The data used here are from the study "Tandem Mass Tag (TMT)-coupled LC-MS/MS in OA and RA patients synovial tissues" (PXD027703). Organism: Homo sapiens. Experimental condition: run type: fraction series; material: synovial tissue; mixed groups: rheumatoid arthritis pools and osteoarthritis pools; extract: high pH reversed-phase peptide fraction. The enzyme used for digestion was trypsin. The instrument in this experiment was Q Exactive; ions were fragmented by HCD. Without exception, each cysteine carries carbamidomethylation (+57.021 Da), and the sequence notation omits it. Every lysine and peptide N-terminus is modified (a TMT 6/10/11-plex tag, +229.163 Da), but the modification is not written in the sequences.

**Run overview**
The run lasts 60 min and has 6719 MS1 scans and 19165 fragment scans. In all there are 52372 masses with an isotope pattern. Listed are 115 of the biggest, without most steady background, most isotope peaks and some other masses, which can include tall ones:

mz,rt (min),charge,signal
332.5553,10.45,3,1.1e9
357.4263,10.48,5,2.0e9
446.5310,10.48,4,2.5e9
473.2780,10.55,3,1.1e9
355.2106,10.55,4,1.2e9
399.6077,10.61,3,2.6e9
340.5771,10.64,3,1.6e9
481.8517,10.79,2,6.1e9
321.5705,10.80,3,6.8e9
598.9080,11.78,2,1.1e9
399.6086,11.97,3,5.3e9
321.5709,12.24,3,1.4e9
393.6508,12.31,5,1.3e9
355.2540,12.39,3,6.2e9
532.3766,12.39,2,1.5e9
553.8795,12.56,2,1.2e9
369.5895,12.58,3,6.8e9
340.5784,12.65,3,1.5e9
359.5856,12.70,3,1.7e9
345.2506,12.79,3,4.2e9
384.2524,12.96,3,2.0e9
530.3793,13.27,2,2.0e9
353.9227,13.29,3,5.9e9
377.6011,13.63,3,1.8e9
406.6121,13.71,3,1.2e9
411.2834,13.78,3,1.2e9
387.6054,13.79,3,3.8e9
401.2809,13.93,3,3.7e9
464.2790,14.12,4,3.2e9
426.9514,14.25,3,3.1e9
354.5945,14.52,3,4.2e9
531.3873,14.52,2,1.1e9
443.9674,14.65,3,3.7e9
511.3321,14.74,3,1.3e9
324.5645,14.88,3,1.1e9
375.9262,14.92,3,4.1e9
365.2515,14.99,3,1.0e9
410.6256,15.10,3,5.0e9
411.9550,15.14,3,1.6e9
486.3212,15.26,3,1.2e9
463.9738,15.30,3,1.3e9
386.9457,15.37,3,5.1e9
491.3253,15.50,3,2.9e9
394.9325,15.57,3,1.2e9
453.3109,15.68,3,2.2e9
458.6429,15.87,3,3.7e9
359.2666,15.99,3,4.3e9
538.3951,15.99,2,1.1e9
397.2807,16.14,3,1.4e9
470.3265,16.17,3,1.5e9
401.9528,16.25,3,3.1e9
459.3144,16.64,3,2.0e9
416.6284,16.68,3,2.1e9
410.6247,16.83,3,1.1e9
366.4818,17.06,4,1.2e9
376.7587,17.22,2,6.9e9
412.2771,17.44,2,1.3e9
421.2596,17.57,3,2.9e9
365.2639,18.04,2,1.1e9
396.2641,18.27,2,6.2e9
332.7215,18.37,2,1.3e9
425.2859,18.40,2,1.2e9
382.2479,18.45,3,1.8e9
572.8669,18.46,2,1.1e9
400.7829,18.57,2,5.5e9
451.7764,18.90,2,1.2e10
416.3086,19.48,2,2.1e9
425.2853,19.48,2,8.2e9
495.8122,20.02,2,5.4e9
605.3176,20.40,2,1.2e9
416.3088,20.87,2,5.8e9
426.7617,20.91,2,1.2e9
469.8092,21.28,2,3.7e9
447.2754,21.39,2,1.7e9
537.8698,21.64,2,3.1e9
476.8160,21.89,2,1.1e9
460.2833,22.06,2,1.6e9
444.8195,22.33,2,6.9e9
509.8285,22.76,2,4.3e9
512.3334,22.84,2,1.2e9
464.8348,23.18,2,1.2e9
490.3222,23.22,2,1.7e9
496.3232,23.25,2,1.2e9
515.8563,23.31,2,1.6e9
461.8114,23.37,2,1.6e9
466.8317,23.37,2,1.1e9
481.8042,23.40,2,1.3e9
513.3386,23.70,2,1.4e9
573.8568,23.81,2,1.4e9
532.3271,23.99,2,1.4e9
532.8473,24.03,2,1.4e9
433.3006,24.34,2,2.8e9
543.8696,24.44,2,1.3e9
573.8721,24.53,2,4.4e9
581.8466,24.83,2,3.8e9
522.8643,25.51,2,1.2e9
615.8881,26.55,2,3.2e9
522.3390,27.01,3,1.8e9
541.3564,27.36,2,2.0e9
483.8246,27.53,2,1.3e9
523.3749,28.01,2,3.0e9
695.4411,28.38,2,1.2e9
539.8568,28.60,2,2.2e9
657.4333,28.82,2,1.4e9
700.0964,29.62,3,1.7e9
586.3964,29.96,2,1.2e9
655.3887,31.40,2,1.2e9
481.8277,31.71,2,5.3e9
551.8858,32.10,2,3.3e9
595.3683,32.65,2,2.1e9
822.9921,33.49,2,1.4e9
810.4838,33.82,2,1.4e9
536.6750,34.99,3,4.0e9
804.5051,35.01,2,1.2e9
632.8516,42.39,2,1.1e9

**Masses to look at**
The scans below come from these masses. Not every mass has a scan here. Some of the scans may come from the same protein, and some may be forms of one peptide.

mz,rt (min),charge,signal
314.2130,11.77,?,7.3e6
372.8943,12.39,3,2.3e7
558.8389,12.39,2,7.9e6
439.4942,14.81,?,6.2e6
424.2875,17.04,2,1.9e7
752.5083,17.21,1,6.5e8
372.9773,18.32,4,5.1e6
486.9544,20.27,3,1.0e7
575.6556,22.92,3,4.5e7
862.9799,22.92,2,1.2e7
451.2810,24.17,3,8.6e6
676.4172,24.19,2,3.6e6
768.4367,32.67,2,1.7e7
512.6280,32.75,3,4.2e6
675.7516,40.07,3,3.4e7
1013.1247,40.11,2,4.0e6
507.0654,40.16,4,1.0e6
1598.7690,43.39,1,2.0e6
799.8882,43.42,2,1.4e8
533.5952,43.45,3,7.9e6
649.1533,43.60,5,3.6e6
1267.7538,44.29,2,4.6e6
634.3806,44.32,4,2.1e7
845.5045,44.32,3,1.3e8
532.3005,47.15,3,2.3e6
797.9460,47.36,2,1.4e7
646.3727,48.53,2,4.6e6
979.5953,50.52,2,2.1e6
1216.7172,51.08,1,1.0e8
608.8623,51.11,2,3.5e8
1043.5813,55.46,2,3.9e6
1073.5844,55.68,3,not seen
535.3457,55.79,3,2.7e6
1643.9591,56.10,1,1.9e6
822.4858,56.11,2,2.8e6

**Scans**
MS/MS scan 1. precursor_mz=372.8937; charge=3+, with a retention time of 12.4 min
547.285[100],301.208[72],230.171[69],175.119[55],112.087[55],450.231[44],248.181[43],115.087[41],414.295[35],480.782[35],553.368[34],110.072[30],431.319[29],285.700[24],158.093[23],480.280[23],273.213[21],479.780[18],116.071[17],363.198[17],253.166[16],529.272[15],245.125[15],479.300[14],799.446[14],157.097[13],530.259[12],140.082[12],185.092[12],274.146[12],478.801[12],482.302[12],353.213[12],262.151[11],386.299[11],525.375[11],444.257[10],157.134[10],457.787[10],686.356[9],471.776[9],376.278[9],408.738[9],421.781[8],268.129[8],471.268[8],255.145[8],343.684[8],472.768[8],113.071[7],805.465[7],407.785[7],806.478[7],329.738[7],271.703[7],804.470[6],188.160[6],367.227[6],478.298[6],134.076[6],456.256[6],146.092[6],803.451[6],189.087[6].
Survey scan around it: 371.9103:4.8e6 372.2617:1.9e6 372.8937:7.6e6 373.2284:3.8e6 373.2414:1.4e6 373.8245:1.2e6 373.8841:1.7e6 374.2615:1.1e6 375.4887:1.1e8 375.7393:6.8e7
Identified fragments: 175.119 -> y1, 262.151 -> y2, 363.198 -> y3, 450.231 -> y4, 547.285 -> y5, 274.146 -> y5++, 408.738 -> y7++, 301.208 -> b1, 414.295 -> b2, 285.700 -> b3++, 158.093 -> y1-NH3, 245.125 -> y2-NH3, 529.272 -> y5-H2O, 530.259 -> y5-NH3, 686.356 -> y6-NH3, 343.684 -> y6-NH3++, 799.446 -> y7-NH3, 553.368 -> b3-NH3, 273.213 -> a1, 386.299 -> a2, 157.097 -> internal PS-CO, 185.092 -> internal PS, 189.087 -> internal ST, 112.087 -> immonium R-NH3, 230.171 -> whole tag
Assignment: ALRPSTSR
Probability: 99%

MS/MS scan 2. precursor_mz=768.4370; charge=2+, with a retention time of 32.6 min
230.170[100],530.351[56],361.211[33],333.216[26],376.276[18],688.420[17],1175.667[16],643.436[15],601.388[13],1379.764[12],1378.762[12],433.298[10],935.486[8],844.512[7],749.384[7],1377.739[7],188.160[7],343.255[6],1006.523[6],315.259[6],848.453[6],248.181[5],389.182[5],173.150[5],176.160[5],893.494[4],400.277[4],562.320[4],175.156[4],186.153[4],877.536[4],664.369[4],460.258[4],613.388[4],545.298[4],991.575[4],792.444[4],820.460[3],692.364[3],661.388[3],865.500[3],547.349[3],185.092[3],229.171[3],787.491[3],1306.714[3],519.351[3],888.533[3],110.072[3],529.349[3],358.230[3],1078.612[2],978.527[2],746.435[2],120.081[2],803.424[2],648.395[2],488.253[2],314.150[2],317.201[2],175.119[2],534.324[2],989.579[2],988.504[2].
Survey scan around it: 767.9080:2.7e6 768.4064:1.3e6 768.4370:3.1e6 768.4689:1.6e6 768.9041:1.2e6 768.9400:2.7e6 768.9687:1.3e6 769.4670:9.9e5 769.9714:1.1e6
Identified fragments: 376.276 -> y1, 433.298 -> y2, 530.351 -> y3, 601.388 -> y4, 688.420 -> y5, 787.491 -> y6, 844.512 -> y7, 991.575 -> y8, 1078.612 -> y9, 1175.667 -> y10, 361.211 -> b1, 545.298 -> b3, 692.364 -> b4, 749.384 -> b5, 848.453 -> b6, 935.486 -> b7, 1006.523 -> b8, 333.216 -> a1, 664.369 -> a4, 820.460 -> a6, 978.527 -> a8, 185.092 -> internal PS, 389.182 -> internal PSFG, 488.253 -> internal PSFGV, 120.081 -> immonium F, 230.170 -> whole tag
Assignment: MPSFGVSAPGK
Probability: 99%

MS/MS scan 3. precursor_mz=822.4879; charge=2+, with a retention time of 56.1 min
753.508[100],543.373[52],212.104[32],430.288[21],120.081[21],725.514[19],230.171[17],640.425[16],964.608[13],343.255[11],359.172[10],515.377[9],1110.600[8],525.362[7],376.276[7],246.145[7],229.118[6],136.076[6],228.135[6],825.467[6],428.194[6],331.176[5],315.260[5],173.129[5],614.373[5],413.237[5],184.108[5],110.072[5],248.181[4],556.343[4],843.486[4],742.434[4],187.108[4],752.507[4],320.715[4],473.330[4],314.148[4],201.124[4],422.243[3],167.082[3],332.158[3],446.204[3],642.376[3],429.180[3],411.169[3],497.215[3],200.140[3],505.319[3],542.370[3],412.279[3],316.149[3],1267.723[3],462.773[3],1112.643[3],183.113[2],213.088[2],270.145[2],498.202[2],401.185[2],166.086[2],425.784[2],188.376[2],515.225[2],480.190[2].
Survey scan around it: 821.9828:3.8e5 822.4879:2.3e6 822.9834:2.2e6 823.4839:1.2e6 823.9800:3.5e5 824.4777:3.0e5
Identified fragments: 246.145 -> y2, 343.255 -> b1, 430.288 -> b2, 543.373 -> b3, 640.425 -> b4, 753.508 -> b5, 964.608 -> b7, 228.135 -> y2-H2O, 229.118 -> y2-NH3, 412.279 -> b2-H2O, 525.362 -> b3-H2O, 1267.723 -> b10-H2O, 315.260 -> a1, 515.377 -> a3, 725.514 -> a5, 173.129 -> internal SL-CO, 183.113 -> internal SL-H2O, 184.108 -> internal PN-CO, 201.124 -> internal SL, 212.104 -> internal PN, 359.172 -> internal PNF, 422.243 -> internal PLPN, 446.204 -> internal PNFS, 120.081 -> immonium F, 230.171 -> whole tag
Assignment: ISLPLPNFSSLNL
Probability: 99%

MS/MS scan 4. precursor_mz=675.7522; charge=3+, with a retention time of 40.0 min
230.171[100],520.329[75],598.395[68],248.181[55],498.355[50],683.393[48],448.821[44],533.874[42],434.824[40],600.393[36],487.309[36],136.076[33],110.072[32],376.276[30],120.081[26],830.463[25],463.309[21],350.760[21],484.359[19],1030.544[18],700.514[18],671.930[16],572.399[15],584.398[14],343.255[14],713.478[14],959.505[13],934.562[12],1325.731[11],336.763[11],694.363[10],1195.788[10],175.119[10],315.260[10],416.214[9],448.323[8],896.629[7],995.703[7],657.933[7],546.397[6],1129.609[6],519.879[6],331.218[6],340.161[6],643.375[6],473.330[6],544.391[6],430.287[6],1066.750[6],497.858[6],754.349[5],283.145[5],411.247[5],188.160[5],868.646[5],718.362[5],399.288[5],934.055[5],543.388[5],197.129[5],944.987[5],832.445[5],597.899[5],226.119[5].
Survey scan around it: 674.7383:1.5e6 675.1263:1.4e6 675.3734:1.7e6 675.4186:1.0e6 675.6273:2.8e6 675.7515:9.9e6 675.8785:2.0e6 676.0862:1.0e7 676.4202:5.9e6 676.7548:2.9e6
Identified fragments: 376.276 -> y1, 463.309 -> y2, 520.329 -> y3, 683.393 -> y4, 830.463 -> y5, 959.505 -> y6, 1030.544 -> y7, 1129.609 -> y8, 1325.731 -> y10, 343.255 -> b1, 700.514 -> b2, 350.760 -> b2++, 399.288 -> b3++, 896.629 -> b4, 448.821 -> b4++, 995.703 -> b5, 498.355 -> b5++, 1066.750 -> b6, 533.874 -> b6++, 1195.788 -> b7, 598.395 -> b7++, 671.930 -> b8++, 315.260 -> a1, 868.646 -> a4, 197.129 -> internal PV, 120.081 -> immonium F, 136.076 -> immonium Y, 230.171 -> whole tag
Assignment: LKPVVAEFYGSK
Probability: 99%

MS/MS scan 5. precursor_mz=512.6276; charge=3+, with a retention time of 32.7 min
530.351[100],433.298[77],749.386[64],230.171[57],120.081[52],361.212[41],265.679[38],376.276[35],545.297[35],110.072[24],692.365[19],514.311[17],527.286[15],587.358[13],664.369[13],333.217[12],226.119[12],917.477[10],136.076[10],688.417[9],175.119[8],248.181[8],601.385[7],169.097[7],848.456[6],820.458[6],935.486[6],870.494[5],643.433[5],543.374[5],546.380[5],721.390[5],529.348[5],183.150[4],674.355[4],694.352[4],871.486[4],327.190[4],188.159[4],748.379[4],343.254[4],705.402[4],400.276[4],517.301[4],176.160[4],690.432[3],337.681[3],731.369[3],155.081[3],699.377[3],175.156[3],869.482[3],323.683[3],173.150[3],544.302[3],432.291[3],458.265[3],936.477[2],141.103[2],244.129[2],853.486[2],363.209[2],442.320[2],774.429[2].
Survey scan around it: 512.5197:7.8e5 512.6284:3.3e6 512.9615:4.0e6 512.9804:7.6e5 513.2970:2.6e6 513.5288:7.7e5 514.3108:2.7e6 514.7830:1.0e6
Same neutral mass as scan 2, at another charge and at about the same time. The peaks in common include that scan's b5, b6, b7, y1, y2, y3, y4 and y5.
Identified fragments: 376.276 -> y1, 433.298 -> y2, 530.351 -> y3, 265.679 -> y3++, 601.385 -> y4, 688.417 -> y5, 361.212 -> b1, 458.265 -> b2, 545.297 -> b3, 692.365 -> b4, 749.386 -> b5, 848.456 -> b6, 935.486 -> b7, 527.286 -> b3-H2O, 674.355 -> b4-H2O, 731.369 -> b5-H2O, 917.477 -> b7-H2O, 333.217 -> a1, 517.301 -> a3, 664.369 -> a4, 721.390 -> a5, 820.458 -> a6, 141.103 -> internal AP-CO, 155.081 -> internal PG, 169.097 -> internal AP, 226.119 -> internal APG, 244.129 -> internal GVS, 120.081 -> immonium F, 230.171 -> whole tag
Assignment: MPSFGVSAPGK
Probability: 99%

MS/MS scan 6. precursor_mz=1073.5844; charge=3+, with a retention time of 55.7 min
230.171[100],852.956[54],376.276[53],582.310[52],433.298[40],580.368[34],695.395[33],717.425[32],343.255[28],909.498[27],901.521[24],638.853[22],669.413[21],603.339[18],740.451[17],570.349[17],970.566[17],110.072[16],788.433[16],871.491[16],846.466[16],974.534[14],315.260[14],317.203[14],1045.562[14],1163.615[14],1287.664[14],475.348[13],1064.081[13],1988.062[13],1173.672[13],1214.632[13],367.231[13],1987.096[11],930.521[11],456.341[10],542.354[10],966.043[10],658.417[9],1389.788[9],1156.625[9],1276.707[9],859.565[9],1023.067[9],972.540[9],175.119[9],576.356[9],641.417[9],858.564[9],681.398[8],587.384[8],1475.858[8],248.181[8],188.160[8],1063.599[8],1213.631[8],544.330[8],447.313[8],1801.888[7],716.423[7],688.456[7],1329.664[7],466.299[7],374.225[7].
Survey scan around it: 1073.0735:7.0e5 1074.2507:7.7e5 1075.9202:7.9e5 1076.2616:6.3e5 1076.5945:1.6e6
Identified fragments: 376.276 -> y1, 433.298 -> y2, 580.368 -> y3, 717.425 -> y4, 846.466 -> y5, 974.534 -> y6, 1045.562 -> y7, 1287.664 -> y9, 317.203 -> b1, 1163.615 -> b7, 582.310 -> b7++, 1276.707 -> b8, 638.853 -> b8++, 1389.788 -> b9, 695.395 -> b9++, 788.433 -> b10++, 852.956 -> b11++, 909.498 -> b12++, 966.043 -> b13++, 1023.067 -> b14++, 544.330 -> internal GKE, 110.072 -> immonium H, 230.171 -> whole tag
Assignment: SMGGKEDLIWELLNQAQEHFGK selected as M+1
Probability: 99%

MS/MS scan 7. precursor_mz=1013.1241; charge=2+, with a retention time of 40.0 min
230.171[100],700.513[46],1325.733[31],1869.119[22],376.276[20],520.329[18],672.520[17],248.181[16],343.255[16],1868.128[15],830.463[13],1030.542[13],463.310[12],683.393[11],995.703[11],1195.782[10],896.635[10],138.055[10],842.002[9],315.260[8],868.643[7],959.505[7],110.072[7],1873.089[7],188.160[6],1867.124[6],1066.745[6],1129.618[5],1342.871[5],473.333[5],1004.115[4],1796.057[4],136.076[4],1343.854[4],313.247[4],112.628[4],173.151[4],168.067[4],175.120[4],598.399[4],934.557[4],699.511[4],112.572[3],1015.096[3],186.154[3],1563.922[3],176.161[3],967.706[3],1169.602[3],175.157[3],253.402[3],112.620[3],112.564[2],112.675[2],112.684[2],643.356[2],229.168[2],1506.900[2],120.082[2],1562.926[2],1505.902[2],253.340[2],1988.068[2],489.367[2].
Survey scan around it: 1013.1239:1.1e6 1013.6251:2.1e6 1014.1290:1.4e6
Same neutral mass as scan 4, at another charge and at about the same time. Recurring here: scan 4's y2, y3, y4, y5, y6, y7, y8 and y10.
Identified fragments: 376.276 -> y1, 463.310 -> y2, 520.329 -> y3, 683.393 -> y4, 830.463 -> y5, 959.505 -> y6, 1030.542 -> y7, 1129.618 -> y8, 1325.733 -> y10, 842.002 -> y11++, 343.255 -> b1, 700.513 -> b2, 896.635 -> b4, 995.703 -> b5, 1066.745 -> b6, 1195.782 -> b7, 598.399 -> b7++, 1505.902 -> b9, 1562.926 -> b10, 315.260 -> a1, 672.520 -> a2, 868.643 -> a4, 967.706 -> a5, 1004.115 -> parent-H2O++, 120.082 -> immonium F, 136.076 -> immonium Y, 230.171 -> whole tag, 1506.900 -> b9 isotope
Assignment: LKPVVAEFYGSK
Probability: 99%

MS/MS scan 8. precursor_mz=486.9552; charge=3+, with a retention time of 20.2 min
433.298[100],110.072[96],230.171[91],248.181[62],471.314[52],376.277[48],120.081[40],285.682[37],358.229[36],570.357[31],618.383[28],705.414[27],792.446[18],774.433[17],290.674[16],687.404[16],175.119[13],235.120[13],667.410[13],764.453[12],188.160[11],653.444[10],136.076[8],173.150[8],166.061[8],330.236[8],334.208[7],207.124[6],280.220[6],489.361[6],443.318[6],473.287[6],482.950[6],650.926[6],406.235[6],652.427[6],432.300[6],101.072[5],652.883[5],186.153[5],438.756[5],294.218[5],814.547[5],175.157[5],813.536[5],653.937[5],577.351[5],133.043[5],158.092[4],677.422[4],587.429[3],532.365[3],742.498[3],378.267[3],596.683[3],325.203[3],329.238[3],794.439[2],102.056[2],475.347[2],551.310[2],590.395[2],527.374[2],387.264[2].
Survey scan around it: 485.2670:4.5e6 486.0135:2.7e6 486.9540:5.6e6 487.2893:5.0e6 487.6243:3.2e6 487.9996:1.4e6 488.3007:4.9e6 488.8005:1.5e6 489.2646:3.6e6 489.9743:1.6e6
Identified fragments: 376.277 -> y1, 433.298 -> y2, 570.357 -> y3, 285.682 -> y3++, 667.410 -> y4, 334.208 -> y4++, 358.229 -> b1, 471.314 -> b2, 618.383 -> b3, 705.414 -> b4, 792.446 -> b5, 687.404 -> b4-H2O, 774.433 -> b5-H2O, 330.236 -> a1, 443.318 -> a2, 677.422 -> a4, 764.453 -> a5, 207.124 -> internal PH-CO, 235.120 -> internal PH, 101.072 -> immonium Q, 110.072 -> immonium H, 120.081 -> immonium F, 230.171 -> whole tag
Assignment: QLFSSPHGK
Probability: 99%

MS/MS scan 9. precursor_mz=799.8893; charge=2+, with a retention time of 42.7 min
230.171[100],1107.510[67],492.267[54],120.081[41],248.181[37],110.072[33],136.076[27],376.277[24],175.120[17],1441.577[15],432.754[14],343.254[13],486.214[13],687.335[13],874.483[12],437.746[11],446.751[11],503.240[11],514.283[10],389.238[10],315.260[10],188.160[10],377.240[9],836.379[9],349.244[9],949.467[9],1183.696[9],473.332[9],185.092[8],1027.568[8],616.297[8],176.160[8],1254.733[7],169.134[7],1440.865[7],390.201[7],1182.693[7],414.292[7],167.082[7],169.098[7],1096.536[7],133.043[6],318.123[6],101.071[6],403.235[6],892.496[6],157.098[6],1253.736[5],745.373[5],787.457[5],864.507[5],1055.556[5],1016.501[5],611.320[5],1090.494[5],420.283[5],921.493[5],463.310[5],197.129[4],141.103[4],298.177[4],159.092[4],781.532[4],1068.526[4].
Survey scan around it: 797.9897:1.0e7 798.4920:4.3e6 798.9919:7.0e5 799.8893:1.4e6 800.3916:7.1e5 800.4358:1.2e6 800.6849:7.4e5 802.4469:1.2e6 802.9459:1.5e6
Identified fragments: 175.120 -> y1, 503.240 -> y4, 1107.510 -> y9, 377.240 -> b1, 492.267 -> b2, 836.379 -> b5, 949.467 -> b6, 1096.536 -> b7, 318.123 -> y2-NH3, 486.214 -> y4-NH3, 349.244 -> a1, 120.081 -> immonium F, 133.043 -> immonium C(cam), 230.171 -> whole tag
Assignment: FDPSCLFPACR
Probability: 99%

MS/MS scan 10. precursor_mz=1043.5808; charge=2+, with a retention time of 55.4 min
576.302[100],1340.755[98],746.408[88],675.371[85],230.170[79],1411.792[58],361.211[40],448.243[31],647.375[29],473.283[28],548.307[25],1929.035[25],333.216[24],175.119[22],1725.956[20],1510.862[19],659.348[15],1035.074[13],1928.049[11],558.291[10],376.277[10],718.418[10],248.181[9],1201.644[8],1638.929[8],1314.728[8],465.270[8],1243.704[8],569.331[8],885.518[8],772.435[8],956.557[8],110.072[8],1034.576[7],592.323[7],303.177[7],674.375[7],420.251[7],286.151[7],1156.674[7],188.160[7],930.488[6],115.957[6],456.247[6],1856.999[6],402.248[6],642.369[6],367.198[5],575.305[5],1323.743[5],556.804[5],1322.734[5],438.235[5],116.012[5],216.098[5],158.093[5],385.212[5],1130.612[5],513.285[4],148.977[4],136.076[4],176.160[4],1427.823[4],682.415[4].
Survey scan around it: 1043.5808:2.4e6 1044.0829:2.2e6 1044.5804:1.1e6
Identified fragments: 175.119 -> y1, 303.177 -> y3, 402.248 -> y4, 473.283 -> y5, 659.348 -> y7, 772.435 -> y8, 885.518 -> y9, 956.557 -> y10, 1156.674 -> y12, 1243.704 -> y13, 1340.755 -> y14, 1411.792 -> y15, 1510.862 -> y16, 1638.929 -> y17, 1725.956 -> y18, 361.211 -> b1, 448.243 -> b2, 576.302 -> b3, 675.371 -> b4, 746.408 -> b5, 930.488 -> b7, 1130.612 -> b9, 1201.644 -> b10, 1314.728 -> b11, 1427.823 -> b12, 158.093 -> y1-NH3, 286.151 -> y3-NH3, 513.285 -> y11-H2O++, 1322.734 -> y14-H2O, 1323.743 -> y14-NH3, 558.291 -> b3-H2O, 333.216 -> a1, 420.251 -> a2, 548.307 -> a3, 647.375 -> a4, 718.418 -> a5, 1034.576 -> parent-H2O++, 1035.074 -> parent-NH3++, 216.098 -> internal SQ, 385.212 -> internal PSLS, 456.247 -> internal PSLSA, 569.331 -> internal PSLSAL, 230.170 -> whole tag
Assignment: MSQVAPSLSALIGEAVGAR
Probability: 99%

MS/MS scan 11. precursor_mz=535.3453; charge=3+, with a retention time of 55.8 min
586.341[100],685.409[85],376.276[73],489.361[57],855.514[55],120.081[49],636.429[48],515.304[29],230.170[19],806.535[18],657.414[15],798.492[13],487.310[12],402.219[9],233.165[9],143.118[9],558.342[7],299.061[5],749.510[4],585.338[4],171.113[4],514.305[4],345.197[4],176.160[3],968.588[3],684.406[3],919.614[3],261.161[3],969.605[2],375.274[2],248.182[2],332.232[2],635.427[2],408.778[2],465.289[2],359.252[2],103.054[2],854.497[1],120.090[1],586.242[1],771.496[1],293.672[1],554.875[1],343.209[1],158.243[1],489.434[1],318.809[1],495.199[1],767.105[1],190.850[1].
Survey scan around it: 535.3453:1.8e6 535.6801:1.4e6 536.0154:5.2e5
Identified fragments: 376.276 -> y1, 489.361 -> y2, 636.429 -> y3, 749.510 -> y4, 806.535 -> y5, 919.614 -> y6, 345.197 -> b1, 402.219 -> b2, 515.304 -> b3, 586.341 -> b4, 685.409 -> b5, 798.492 -> b6, 855.514 -> b7, 359.252 -> y1-NH3, 487.310 -> a3, 558.342 -> a4, 657.414 -> a5, 143.118 -> internal GI-CO, 171.113 -> internal GI, 233.165 -> internal IF-CO, 261.161 -> internal IF, 120.081 -> immonium F, 230.170 -> whole tag
Assignment: DGIAVIGIFLK
Probability: 65%
Other contenders: DGLAVLGIFLK (35%)

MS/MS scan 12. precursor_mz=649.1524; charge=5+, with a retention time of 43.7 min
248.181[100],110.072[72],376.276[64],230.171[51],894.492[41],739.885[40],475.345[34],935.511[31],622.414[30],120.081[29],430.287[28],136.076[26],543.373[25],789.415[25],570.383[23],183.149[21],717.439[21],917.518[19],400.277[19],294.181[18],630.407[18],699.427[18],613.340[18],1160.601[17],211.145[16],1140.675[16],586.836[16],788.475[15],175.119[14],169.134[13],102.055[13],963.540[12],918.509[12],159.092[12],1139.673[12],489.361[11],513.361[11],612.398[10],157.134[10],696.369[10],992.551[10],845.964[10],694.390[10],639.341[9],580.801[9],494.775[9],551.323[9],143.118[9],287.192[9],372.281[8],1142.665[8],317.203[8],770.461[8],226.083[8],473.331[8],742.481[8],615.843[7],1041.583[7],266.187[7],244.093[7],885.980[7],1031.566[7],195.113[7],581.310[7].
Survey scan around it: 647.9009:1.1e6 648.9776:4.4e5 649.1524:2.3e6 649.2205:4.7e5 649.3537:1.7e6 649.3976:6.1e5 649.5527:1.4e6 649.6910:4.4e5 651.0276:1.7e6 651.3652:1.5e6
Identified fragments: 175.119 -> y1, 613.340 -> y5, 935.511 -> y8, 639.341 -> y10++, 696.369 -> y11++, 739.885 -> y12++, 789.415 -> y13++, 845.964 -> y14++, 894.492 -> y15++, 992.551 -> y17++, 694.390 -> y18+++, 317.203 -> b1, 430.287 -> b2, 543.373 -> b3, 630.407 -> b4, 717.439 -> b5, 788.475 -> b6, 917.518 -> b7, 1031.566 -> b8, 1160.601 -> b9, 885.980 -> y15-NH3++, 612.398 -> b4-H2O, 699.427 -> b5-H2O, 770.461 -> b6-H2O, 294.181 -> internal PPV, 102.055 -> immonium E, 159.092 -> immonium W, 230.171 -> whole tag
Assignment: SLLSSAENEPPVPLVSNWRPPQPINNR selected as M+1
Probability: 99%

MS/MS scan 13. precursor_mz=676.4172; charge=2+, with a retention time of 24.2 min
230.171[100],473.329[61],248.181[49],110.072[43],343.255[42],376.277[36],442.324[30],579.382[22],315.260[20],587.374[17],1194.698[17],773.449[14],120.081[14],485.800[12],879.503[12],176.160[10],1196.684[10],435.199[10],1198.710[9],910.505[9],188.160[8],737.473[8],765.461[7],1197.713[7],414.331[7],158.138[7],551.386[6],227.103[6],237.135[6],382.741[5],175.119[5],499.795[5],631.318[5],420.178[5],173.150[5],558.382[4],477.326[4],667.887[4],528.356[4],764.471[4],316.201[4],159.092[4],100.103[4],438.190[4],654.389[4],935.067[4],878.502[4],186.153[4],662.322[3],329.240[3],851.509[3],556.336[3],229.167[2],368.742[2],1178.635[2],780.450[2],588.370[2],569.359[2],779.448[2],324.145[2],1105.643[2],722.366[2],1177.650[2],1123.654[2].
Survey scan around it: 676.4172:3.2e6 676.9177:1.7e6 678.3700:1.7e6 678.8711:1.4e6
Identified fragments: 376.277 -> y1, 473.329 -> y2, 587.374 -> y3, 773.449 -> y4, 910.505 -> y5, 343.255 -> b1, 442.324 -> b2, 579.382 -> b3, 765.461 -> b4, 879.503 -> b5, 569.359 -> y3-H2O, 315.260 -> a1, 414.331 -> a2, 551.386 -> a3, 851.509 -> a5, 237.135 -> internal VH, 324.145 -> internal HW, 438.190 -> internal HWN, 110.072 -> immonium H, 159.092 -> immonium W, 230.171 -> whole tag
Assignment: LVHWNPK
Probability: 99%

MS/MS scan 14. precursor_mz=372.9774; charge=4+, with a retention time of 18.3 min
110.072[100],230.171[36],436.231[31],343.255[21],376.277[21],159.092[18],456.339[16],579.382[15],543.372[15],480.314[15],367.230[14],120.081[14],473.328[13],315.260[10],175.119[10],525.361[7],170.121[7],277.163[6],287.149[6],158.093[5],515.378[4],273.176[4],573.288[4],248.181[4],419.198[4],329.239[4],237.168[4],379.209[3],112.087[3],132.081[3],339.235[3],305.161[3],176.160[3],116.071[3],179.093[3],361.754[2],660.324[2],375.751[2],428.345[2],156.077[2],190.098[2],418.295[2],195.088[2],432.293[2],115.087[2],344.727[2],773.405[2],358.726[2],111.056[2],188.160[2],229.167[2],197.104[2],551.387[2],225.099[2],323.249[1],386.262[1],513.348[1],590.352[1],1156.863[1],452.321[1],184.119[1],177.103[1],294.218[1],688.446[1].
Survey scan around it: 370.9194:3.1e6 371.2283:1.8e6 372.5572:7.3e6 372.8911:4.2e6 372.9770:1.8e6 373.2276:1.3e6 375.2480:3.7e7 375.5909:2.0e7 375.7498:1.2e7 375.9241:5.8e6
Relative to scan 13, the neutral mass is about 137.06 Da heavier. Recurring here: scan 13's y1 and y2. Shifted by that mass: that scan's b1 to 480.314 (b2 here), b2 to 579.382 (b3 here).
Identified fragments: 376.277 -> y1, 473.328 -> y2, 237.168 -> y2++, 367.230 -> b1, 184.119 -> b1++, 480.314 -> b2, 579.382 -> b3, 358.726 -> b4++, 339.235 -> a1, 452.321 -> a2, 551.387 -> a3, 110.072 -> immonium H, 159.092 -> immonium W, 230.171 -> whole tag
Assignment: HLVHWNPK
Probability: 98%

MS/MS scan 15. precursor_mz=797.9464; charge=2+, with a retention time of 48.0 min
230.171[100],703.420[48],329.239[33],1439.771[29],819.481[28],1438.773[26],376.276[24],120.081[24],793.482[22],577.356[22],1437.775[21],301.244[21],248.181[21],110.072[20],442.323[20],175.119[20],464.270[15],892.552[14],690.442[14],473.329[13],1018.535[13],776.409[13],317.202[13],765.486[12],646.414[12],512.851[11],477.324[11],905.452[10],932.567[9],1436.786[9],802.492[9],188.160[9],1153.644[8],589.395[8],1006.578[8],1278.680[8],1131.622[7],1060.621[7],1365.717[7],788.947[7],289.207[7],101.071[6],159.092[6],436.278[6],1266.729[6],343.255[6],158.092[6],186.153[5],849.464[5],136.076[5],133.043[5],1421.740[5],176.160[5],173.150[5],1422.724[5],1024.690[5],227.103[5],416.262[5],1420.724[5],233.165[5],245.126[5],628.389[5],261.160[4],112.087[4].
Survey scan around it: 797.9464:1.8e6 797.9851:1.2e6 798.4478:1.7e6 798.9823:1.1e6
Identified fragments: 175.119 -> y1, 776.409 -> y6, 905.452 -> y7, 1018.535 -> y8, 1131.622 -> y9, 1278.680 -> y10, 317.202 -> b1, 464.270 -> b2, 577.356 -> b3, 690.442 -> b4, 819.481 -> b5, 932.567 -> b6, 1060.621 -> b7, 158.092 -> y1-NH3, 245.126 -> y2-NH3, 289.207 -> a1, 436.278 -> a2, 788.947 -> parent-H2O++, 101.071 -> immonium Q, 112.087 -> immonium R-NH3, 120.081 -> immonium F, 133.043 -> immonium C(cam), 230.171 -> whole tag
Assignment: SFLIEIQCISR
Probability: 99%

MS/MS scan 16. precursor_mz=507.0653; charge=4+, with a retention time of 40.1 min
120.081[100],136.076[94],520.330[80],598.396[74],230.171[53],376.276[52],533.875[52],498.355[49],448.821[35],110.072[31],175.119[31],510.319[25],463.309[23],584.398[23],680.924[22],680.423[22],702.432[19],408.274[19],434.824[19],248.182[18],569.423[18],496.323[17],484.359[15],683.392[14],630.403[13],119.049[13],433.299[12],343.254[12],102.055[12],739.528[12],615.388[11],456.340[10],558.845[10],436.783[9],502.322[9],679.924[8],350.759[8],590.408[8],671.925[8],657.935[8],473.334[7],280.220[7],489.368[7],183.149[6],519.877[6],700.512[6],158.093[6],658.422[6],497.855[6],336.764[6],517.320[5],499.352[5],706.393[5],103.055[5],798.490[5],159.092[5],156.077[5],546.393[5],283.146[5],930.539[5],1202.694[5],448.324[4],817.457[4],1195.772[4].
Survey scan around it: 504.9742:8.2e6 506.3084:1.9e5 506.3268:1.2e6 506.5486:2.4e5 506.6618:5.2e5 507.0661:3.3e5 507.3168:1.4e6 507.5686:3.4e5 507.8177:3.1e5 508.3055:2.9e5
The same neutral mass as scan 7, in a different charge state and at about the same time. The peaks in common include that scan's b1, b2, b7, b7++, y1, y2, y3 and y4.
Identified fragments: 376.276 -> y1, 463.309 -> y2, 520.330 -> y3, 683.392 -> y4, 343.254 -> b1, 700.512 -> b2, 350.759 -> b2++, 448.821 -> b4++, 498.355 -> b5++, 533.875 -> b6++, 1195.772 -> b7, 598.396 -> b7++, 671.925 -> b8++, 502.322 -> y3-H2O, 102.055 -> immonium E, 120.081 -> immonium F, 136.076 -> immonium Y, 230.171 -> whole tag
Assignment: LKPVVAEFYGSK
Probability: 99%

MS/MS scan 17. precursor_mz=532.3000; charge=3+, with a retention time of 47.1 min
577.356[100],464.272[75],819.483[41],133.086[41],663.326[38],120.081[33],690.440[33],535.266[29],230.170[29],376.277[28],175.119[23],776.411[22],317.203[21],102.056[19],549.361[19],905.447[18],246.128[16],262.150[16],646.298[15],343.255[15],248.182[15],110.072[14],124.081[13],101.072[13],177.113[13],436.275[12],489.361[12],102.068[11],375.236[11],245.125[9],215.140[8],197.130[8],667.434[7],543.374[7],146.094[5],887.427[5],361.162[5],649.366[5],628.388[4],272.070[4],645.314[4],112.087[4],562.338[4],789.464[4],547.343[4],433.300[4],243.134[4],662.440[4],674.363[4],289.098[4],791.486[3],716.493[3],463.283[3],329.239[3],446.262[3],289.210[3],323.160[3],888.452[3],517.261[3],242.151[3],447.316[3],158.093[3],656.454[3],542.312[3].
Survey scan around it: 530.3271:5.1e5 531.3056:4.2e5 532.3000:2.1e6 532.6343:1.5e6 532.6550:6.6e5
Same neutral mass as scan 15, at another charge. Shared peaks include that scan's b1, b2, b3, b4, b5, y1, y6 and y7.
Identified fragments: 175.119 -> y1, 262.150 -> y2, 375.236 -> y3, 535.266 -> y4, 663.326 -> y5, 776.411 -> y6, 905.447 -> y7, 317.203 -> b1, 464.272 -> b2, 577.356 -> b3, 690.440 -> b4, 819.483 -> b5, 158.093 -> y1-NH3, 245.125 -> y2-NH3, 517.261 -> y4-H2O, 645.314 -> y5-H2O, 646.298 -> y5-NH3, 323.160 -> y5-H2O++, 446.262 -> b2-H2O, 289.210 -> a1, 436.275 -> a2, 549.361 -> a3, 791.486 -> a5, 215.140 -> internal IE-CO, 242.151 -> internal IQ, 243.134 -> internal IE, 289.098 -> internal QC, 101.072 -> immonium Q, 102.056 -> immonium E, 112.087 -> immonium R-NH3, 120.081 -> immonium F, 230.170 -> whole tag
Assignment: SFLIEIQCISR
Probability: 99%

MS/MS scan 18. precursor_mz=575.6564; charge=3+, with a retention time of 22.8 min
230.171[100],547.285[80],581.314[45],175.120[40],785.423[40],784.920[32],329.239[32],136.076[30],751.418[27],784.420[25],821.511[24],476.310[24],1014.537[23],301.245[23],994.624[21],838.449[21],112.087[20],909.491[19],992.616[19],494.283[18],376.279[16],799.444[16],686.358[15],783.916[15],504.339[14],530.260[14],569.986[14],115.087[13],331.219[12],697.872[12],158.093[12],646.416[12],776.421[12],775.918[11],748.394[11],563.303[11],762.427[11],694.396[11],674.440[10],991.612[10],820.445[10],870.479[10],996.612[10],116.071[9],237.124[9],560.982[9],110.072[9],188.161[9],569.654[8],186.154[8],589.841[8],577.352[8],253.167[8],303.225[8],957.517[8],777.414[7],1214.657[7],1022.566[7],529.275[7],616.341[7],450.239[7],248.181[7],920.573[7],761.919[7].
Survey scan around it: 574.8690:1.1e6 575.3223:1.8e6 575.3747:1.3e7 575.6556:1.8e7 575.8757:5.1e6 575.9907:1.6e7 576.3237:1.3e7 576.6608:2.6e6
Relative to scan 1, this peptide measures about 608.29 Da heavier. Recurring here: scan 1's y1, y4 and y5. Shifted by that mass, divided by the ion's charge: scan 1's b1 to 909.491 (b7 here), b2 to 1022.566 (b8 here), b3++ to 589.841 (b9++ here).
Identified fragments: 175.120 -> y1, 450.239 -> y4, 547.285 -> y5, 616.341 -> y12++, 697.872 -> y13++, 331.219 -> b1, 494.283 -> b2, 581.314 -> b3, 694.396 -> b4, 751.418 -> b5, 838.449 -> b6, 909.491 -> b7, 1022.566 -> b8, 589.841 -> b9++, 775.918 -> b13++, 158.093 -> y1-NH3, 529.275 -> y5-H2O, 530.260 -> y5-NH3, 686.358 -> y6-NH3, 799.444 -> y7-NH3, 870.479 -> y8-NH3, 957.517 -> y9-NH3, 1014.537 -> y10-NH3, 1214.657 -> y12-NH3, 563.303 -> b3-H2O, 820.445 -> b6-H2O, 303.225 -> a1, 569.654 -> parent-H2O+++, 569.986 -> parent-NH3+++, 112.087 -> immonium R-NH3, 136.076 -> immonium Y, 230.171 -> whole tag, 776.421 -> b13++ isotope
Assignment: TYSLGSALRPSTSR
Probability: 99%

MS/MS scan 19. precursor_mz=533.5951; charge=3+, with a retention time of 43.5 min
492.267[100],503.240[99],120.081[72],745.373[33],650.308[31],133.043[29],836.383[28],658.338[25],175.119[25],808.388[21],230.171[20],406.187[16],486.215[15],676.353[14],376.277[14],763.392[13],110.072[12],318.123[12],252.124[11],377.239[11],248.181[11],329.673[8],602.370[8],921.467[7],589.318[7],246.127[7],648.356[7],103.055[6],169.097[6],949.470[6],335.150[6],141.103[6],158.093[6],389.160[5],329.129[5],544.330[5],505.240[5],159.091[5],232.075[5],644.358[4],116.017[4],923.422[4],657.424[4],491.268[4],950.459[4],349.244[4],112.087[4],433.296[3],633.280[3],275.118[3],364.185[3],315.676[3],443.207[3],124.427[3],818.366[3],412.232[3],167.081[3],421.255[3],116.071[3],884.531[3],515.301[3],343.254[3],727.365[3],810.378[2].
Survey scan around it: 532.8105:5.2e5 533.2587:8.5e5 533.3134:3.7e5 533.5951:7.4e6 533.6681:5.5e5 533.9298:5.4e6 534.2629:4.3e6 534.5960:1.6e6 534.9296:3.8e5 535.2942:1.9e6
Same neutral mass as scan 9, in a different charge state. The peaks in common include scan 9's b1, b2, b5, b6, y1 and y4.
Identified fragments: 175.119 -> y1, 335.150 -> y2, 406.187 -> y3, 503.240 -> y4, 252.124 -> y4++, 650.308 -> y5, 763.392 -> y6, 923.422 -> y7, 377.239 -> b1, 492.267 -> b2, 589.318 -> b3, 676.353 -> b4, 836.383 -> b5, 949.470 -> b6, 158.093 -> y1-NH3, 318.123 -> y2-NH3, 389.160 -> y3-NH3, 486.215 -> y4-NH3, 633.280 -> y5-NH3, 658.338 -> b4-H2O, 818.366 -> b5-H2O, 349.244 -> a1, 648.356 -> a4, 808.388 -> a5, 921.467 -> a6, 141.103 -> internal PA-CO, 169.097 -> internal PA, 232.075 -> internal AC, 329.129 -> internal PAC, 112.087 -> immonium R-NH3, 120.081 -> immonium F, 133.043 -> immonium C(cam), 230.171 -> whole tag
Assignment: FDPSCLFPACR
Probability: 99%

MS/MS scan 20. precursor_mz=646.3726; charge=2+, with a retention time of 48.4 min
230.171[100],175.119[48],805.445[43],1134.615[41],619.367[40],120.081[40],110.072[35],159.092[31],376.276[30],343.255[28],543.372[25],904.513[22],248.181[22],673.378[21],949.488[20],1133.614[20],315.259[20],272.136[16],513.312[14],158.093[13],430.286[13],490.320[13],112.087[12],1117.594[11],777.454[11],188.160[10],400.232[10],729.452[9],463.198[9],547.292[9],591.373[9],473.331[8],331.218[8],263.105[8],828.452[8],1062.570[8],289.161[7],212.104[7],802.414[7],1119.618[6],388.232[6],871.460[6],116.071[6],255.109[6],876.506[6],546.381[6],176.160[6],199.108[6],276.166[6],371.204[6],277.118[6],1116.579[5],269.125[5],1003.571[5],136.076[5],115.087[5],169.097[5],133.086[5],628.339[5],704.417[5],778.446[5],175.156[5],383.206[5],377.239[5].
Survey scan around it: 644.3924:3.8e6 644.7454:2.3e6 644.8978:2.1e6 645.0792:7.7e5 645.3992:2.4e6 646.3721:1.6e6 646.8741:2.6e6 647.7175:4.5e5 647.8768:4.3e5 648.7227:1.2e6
Identified fragments: 175.119 -> y1, 289.161 -> y2, 388.232 -> y3, 673.378 -> y5, 802.414 -> y6, 949.488 -> y7, 343.255 -> b1, 490.320 -> b2, 619.367 -> b3, 805.445 -> b4, 904.513 -> b5, 1003.571 -> b6, 158.093 -> y1-NH3, 272.136 -> y2-NH3, 371.204 -> y3-NH3, 315.259 -> a1, 591.373 -> a3, 777.454 -> a4, 277.118 -> internal FE, 463.198 -> internal FEW, 112.087 -> immonium R-NH3, 120.081 -> immonium F, 159.092 -> immonium W, 230.171 -> whole tag
Assignment: LFEWVVNR
Probability: 99%

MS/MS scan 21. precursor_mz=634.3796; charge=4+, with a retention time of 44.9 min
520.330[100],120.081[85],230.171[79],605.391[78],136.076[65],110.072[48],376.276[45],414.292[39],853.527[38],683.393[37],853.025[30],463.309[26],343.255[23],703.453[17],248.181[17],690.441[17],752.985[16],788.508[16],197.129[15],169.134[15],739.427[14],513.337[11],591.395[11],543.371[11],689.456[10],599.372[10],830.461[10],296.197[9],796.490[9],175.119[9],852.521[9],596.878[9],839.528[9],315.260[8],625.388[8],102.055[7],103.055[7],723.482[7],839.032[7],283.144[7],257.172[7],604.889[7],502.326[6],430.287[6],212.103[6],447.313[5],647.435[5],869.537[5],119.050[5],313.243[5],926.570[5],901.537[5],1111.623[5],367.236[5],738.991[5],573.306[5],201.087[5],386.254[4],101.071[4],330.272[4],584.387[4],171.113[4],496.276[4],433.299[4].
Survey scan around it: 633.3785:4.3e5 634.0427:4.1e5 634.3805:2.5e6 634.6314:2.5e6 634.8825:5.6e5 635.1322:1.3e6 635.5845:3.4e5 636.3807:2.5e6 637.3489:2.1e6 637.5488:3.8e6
Against scan 4, the neutral mass is about 509.25 Da heavier. Recurring here: scan 4's b1, y1, y2, y3, y4 and y5. Shifted by that mass, divided by the ion's charge: scan 4's b2++ to 605.391 (b7++ here), b4++ to 703.453 (b9++ here), b5++ to 752.985 (b10++ here), b6++ to 788.508 (b11++ here), b7++ to 853.025 (b12++ here).
Identified fragments: 376.276 -> y1, 463.309 -> y2, 520.330 -> y3, 683.393 -> y4, 830.461 -> y5, 343.255 -> b1, 414.292 -> b2, 625.388 -> b4, 739.427 -> b5, 852.521 -> b6, 605.391 -> b7++, 703.453 -> b9++, 752.985 -> b10++, 788.508 -> b11++, 853.025 -> b12++, 596.878 -> b7-NH3++, 315.260 -> a1, 169.134 -> internal PV-CO, 171.113 -> internal VA, 197.129 -> internal PV, 201.087 -> internal AE, 212.103 -> internal PN, 296.197 -> internal PVV, 367.236 -> internal PVVA, 496.276 -> internal PVVAE, 796.490 -> internal PNNLK, 102.055 -> immonium E, 120.081 -> immonium F, 136.076 -> immonium Y, 230.171 -> whole tag, 853.527 -> b12++ isotope
Assignment: LAPNNLKPVVAEFYGSK
Probability: 99%

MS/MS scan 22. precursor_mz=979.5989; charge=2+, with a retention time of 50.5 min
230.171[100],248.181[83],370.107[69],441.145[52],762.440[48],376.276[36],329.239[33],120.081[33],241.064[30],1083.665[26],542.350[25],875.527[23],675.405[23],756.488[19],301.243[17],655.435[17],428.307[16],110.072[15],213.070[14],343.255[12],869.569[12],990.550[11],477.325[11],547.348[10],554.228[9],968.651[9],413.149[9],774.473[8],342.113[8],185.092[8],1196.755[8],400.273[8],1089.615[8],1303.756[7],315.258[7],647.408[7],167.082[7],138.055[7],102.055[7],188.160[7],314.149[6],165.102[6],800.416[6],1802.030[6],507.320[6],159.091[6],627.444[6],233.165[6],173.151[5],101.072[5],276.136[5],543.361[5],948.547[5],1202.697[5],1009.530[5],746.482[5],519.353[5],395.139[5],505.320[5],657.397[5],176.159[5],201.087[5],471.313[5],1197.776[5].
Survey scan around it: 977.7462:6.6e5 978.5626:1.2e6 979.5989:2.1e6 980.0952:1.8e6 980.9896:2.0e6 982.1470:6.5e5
Identified fragments: 376.276 -> y1, 477.325 -> y2, 762.440 -> y5, 875.527 -> y6, 990.550 -> y7, 1089.615 -> y8, 1202.697 -> y9, 1303.756 -> y10, 329.239 -> b1, 428.307 -> b2, 542.350 -> b3, 655.435 -> b4, 756.488 -> b5, 869.569 -> b6, 1083.665 -> b8, 1196.755 -> b9, 301.243 -> a1, 627.444 -> a4, 230.171 -> whole tag
Assignment: VVNLTLVDLPGMTK
Probability: 99%

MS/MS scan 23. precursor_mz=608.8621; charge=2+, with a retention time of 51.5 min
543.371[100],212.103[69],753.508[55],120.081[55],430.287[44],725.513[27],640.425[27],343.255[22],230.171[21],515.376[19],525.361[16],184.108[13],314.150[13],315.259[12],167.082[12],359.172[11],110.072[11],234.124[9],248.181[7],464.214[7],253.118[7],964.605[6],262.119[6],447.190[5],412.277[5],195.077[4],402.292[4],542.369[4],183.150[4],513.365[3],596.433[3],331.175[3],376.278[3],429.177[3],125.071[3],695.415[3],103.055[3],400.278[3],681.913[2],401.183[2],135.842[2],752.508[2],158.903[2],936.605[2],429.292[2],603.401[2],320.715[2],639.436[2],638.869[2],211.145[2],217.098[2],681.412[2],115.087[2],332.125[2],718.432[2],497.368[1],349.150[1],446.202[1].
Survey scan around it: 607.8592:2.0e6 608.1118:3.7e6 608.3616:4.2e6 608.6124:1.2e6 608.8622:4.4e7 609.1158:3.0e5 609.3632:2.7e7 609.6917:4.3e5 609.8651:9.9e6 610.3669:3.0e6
Against scan 3, this peptide measures about 427.25 Da lighter. The peaks in common include that scan's b1, b2, b3, b4, b5 and b7.
Identified fragments: 253.118 -> y2, 464.214 -> y4, 343.255 -> b1, 430.287 -> b2, 543.371 -> b3, 640.425 -> b4, 753.508 -> b5, 964.605 -> b7, 349.150 -> y3-H2O, 446.202 -> y4-H2O, 447.190 -> y4-NH3, 412.277 -> b2-H2O, 525.361 -> b3-H2O, 315.259 -> a1, 402.292 -> a2, 515.376 -> a3, 725.513 -> a5, 936.605 -> a7, 183.150 -> internal LP-CO, 184.108 -> internal PN-CO, 211.145 -> internal LP, 212.103 -> internal PN, 234.124 -> internal NF-CO, 262.119 -> internal NF, 359.172 -> internal PNF, 120.081 -> immonium F, 230.171 -> whole tag
Assignment: ISLPLPNFS
Probability: 99%

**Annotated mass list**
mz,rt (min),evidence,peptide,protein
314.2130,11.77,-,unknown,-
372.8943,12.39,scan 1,ALRPSTSR,VIM
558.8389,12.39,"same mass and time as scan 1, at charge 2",ALRPSTSR,VIM
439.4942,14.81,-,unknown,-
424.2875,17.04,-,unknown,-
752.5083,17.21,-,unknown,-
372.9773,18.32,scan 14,HLVHWNPK,CA3
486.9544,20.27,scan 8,QLFSSPHGK,TF
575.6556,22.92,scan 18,TYSLGSALRPSTSR,VIM
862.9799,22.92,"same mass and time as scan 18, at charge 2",TYSLGSALRPSTSR,VIM
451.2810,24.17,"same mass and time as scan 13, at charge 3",LVHWNPK,CA3
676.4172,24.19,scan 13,LVHWNPK,CA3
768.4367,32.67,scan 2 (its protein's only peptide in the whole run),MPSFGVSAPGK,AHNAK2 (rests on one peptide)
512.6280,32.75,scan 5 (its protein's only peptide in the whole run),MPSFGVSAPGK,AHNAK2 (rests on one peptide)
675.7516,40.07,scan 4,LKPVVAEFYGSK,TF
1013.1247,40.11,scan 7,LKPVVAEFYGSK,TF
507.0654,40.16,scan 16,LKPVVAEFYGSK,TF
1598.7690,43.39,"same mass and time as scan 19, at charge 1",FDPSCLFPACR,CA3
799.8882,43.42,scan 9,FDPSCLFPACR,CA3
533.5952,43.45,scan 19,FDPSCLFPACR,CA3
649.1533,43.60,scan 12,SLLSSAENEPPVPLVSNWRPPQPINNR selected as M+1,CA3
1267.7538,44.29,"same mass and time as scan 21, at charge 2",LAPNNLKPVVAEFYGSK,TF
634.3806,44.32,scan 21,LAPNNLKPVVAEFYGSK,TF
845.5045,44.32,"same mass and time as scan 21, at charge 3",LAPNNLKPVVAEFYGSK,TF
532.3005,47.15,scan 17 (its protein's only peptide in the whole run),SFLIEIQCISR,CAV1 (rests on one peptide)
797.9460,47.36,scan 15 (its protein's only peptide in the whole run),SFLIEIQCISR,CAV1 (rests on one peptide)
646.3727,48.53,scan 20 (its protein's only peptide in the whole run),LFEWVVNR,MYO1G (rests on one peptide)
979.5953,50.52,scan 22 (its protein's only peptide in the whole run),VVNLTLVDLPGMTK,DNM1L (rests on one peptide)
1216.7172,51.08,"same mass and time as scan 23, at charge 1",ISLPLPNFS,VIM
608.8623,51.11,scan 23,ISLPLPNFS,VIM
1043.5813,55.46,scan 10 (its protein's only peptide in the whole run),MSQVAPSLSALIGEAVGAR,NOP56 (rests on one peptide)
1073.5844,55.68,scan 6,SMGGKEDLIWELLNQAQEHFGK selected as M+1,TF
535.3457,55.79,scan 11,DGIAVIGIFLK (I or L uncertain),CA3 (or a close relative)
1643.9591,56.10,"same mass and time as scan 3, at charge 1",ISLPLPNFSSLNL,VIM
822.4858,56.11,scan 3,ISLPLPNFSSLNL,VIM

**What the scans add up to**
- Scans 1, 3, 18 and 23: 4 peptides of Vimentin (VIM, P08670). These scans cover residues 37-50 and 411-423 of its 466 residues.
- Scans 4, 6, 7, 8, 16 and 21: 4 peptides of Serotransferrin (TF, P02787). These scans cover residues 91-107, 274-295 and 302-310 of its 698 residues.
- Scans 9, 11, 12, 13, 14 and 19: 5 peptides of Carbonic anhydrase 3 (CA3, P07451). These scans cover residues 119-126, 138-148, 178-188 and 227-253 of its 260 residues. 1 of the peptides could also come from a close relative.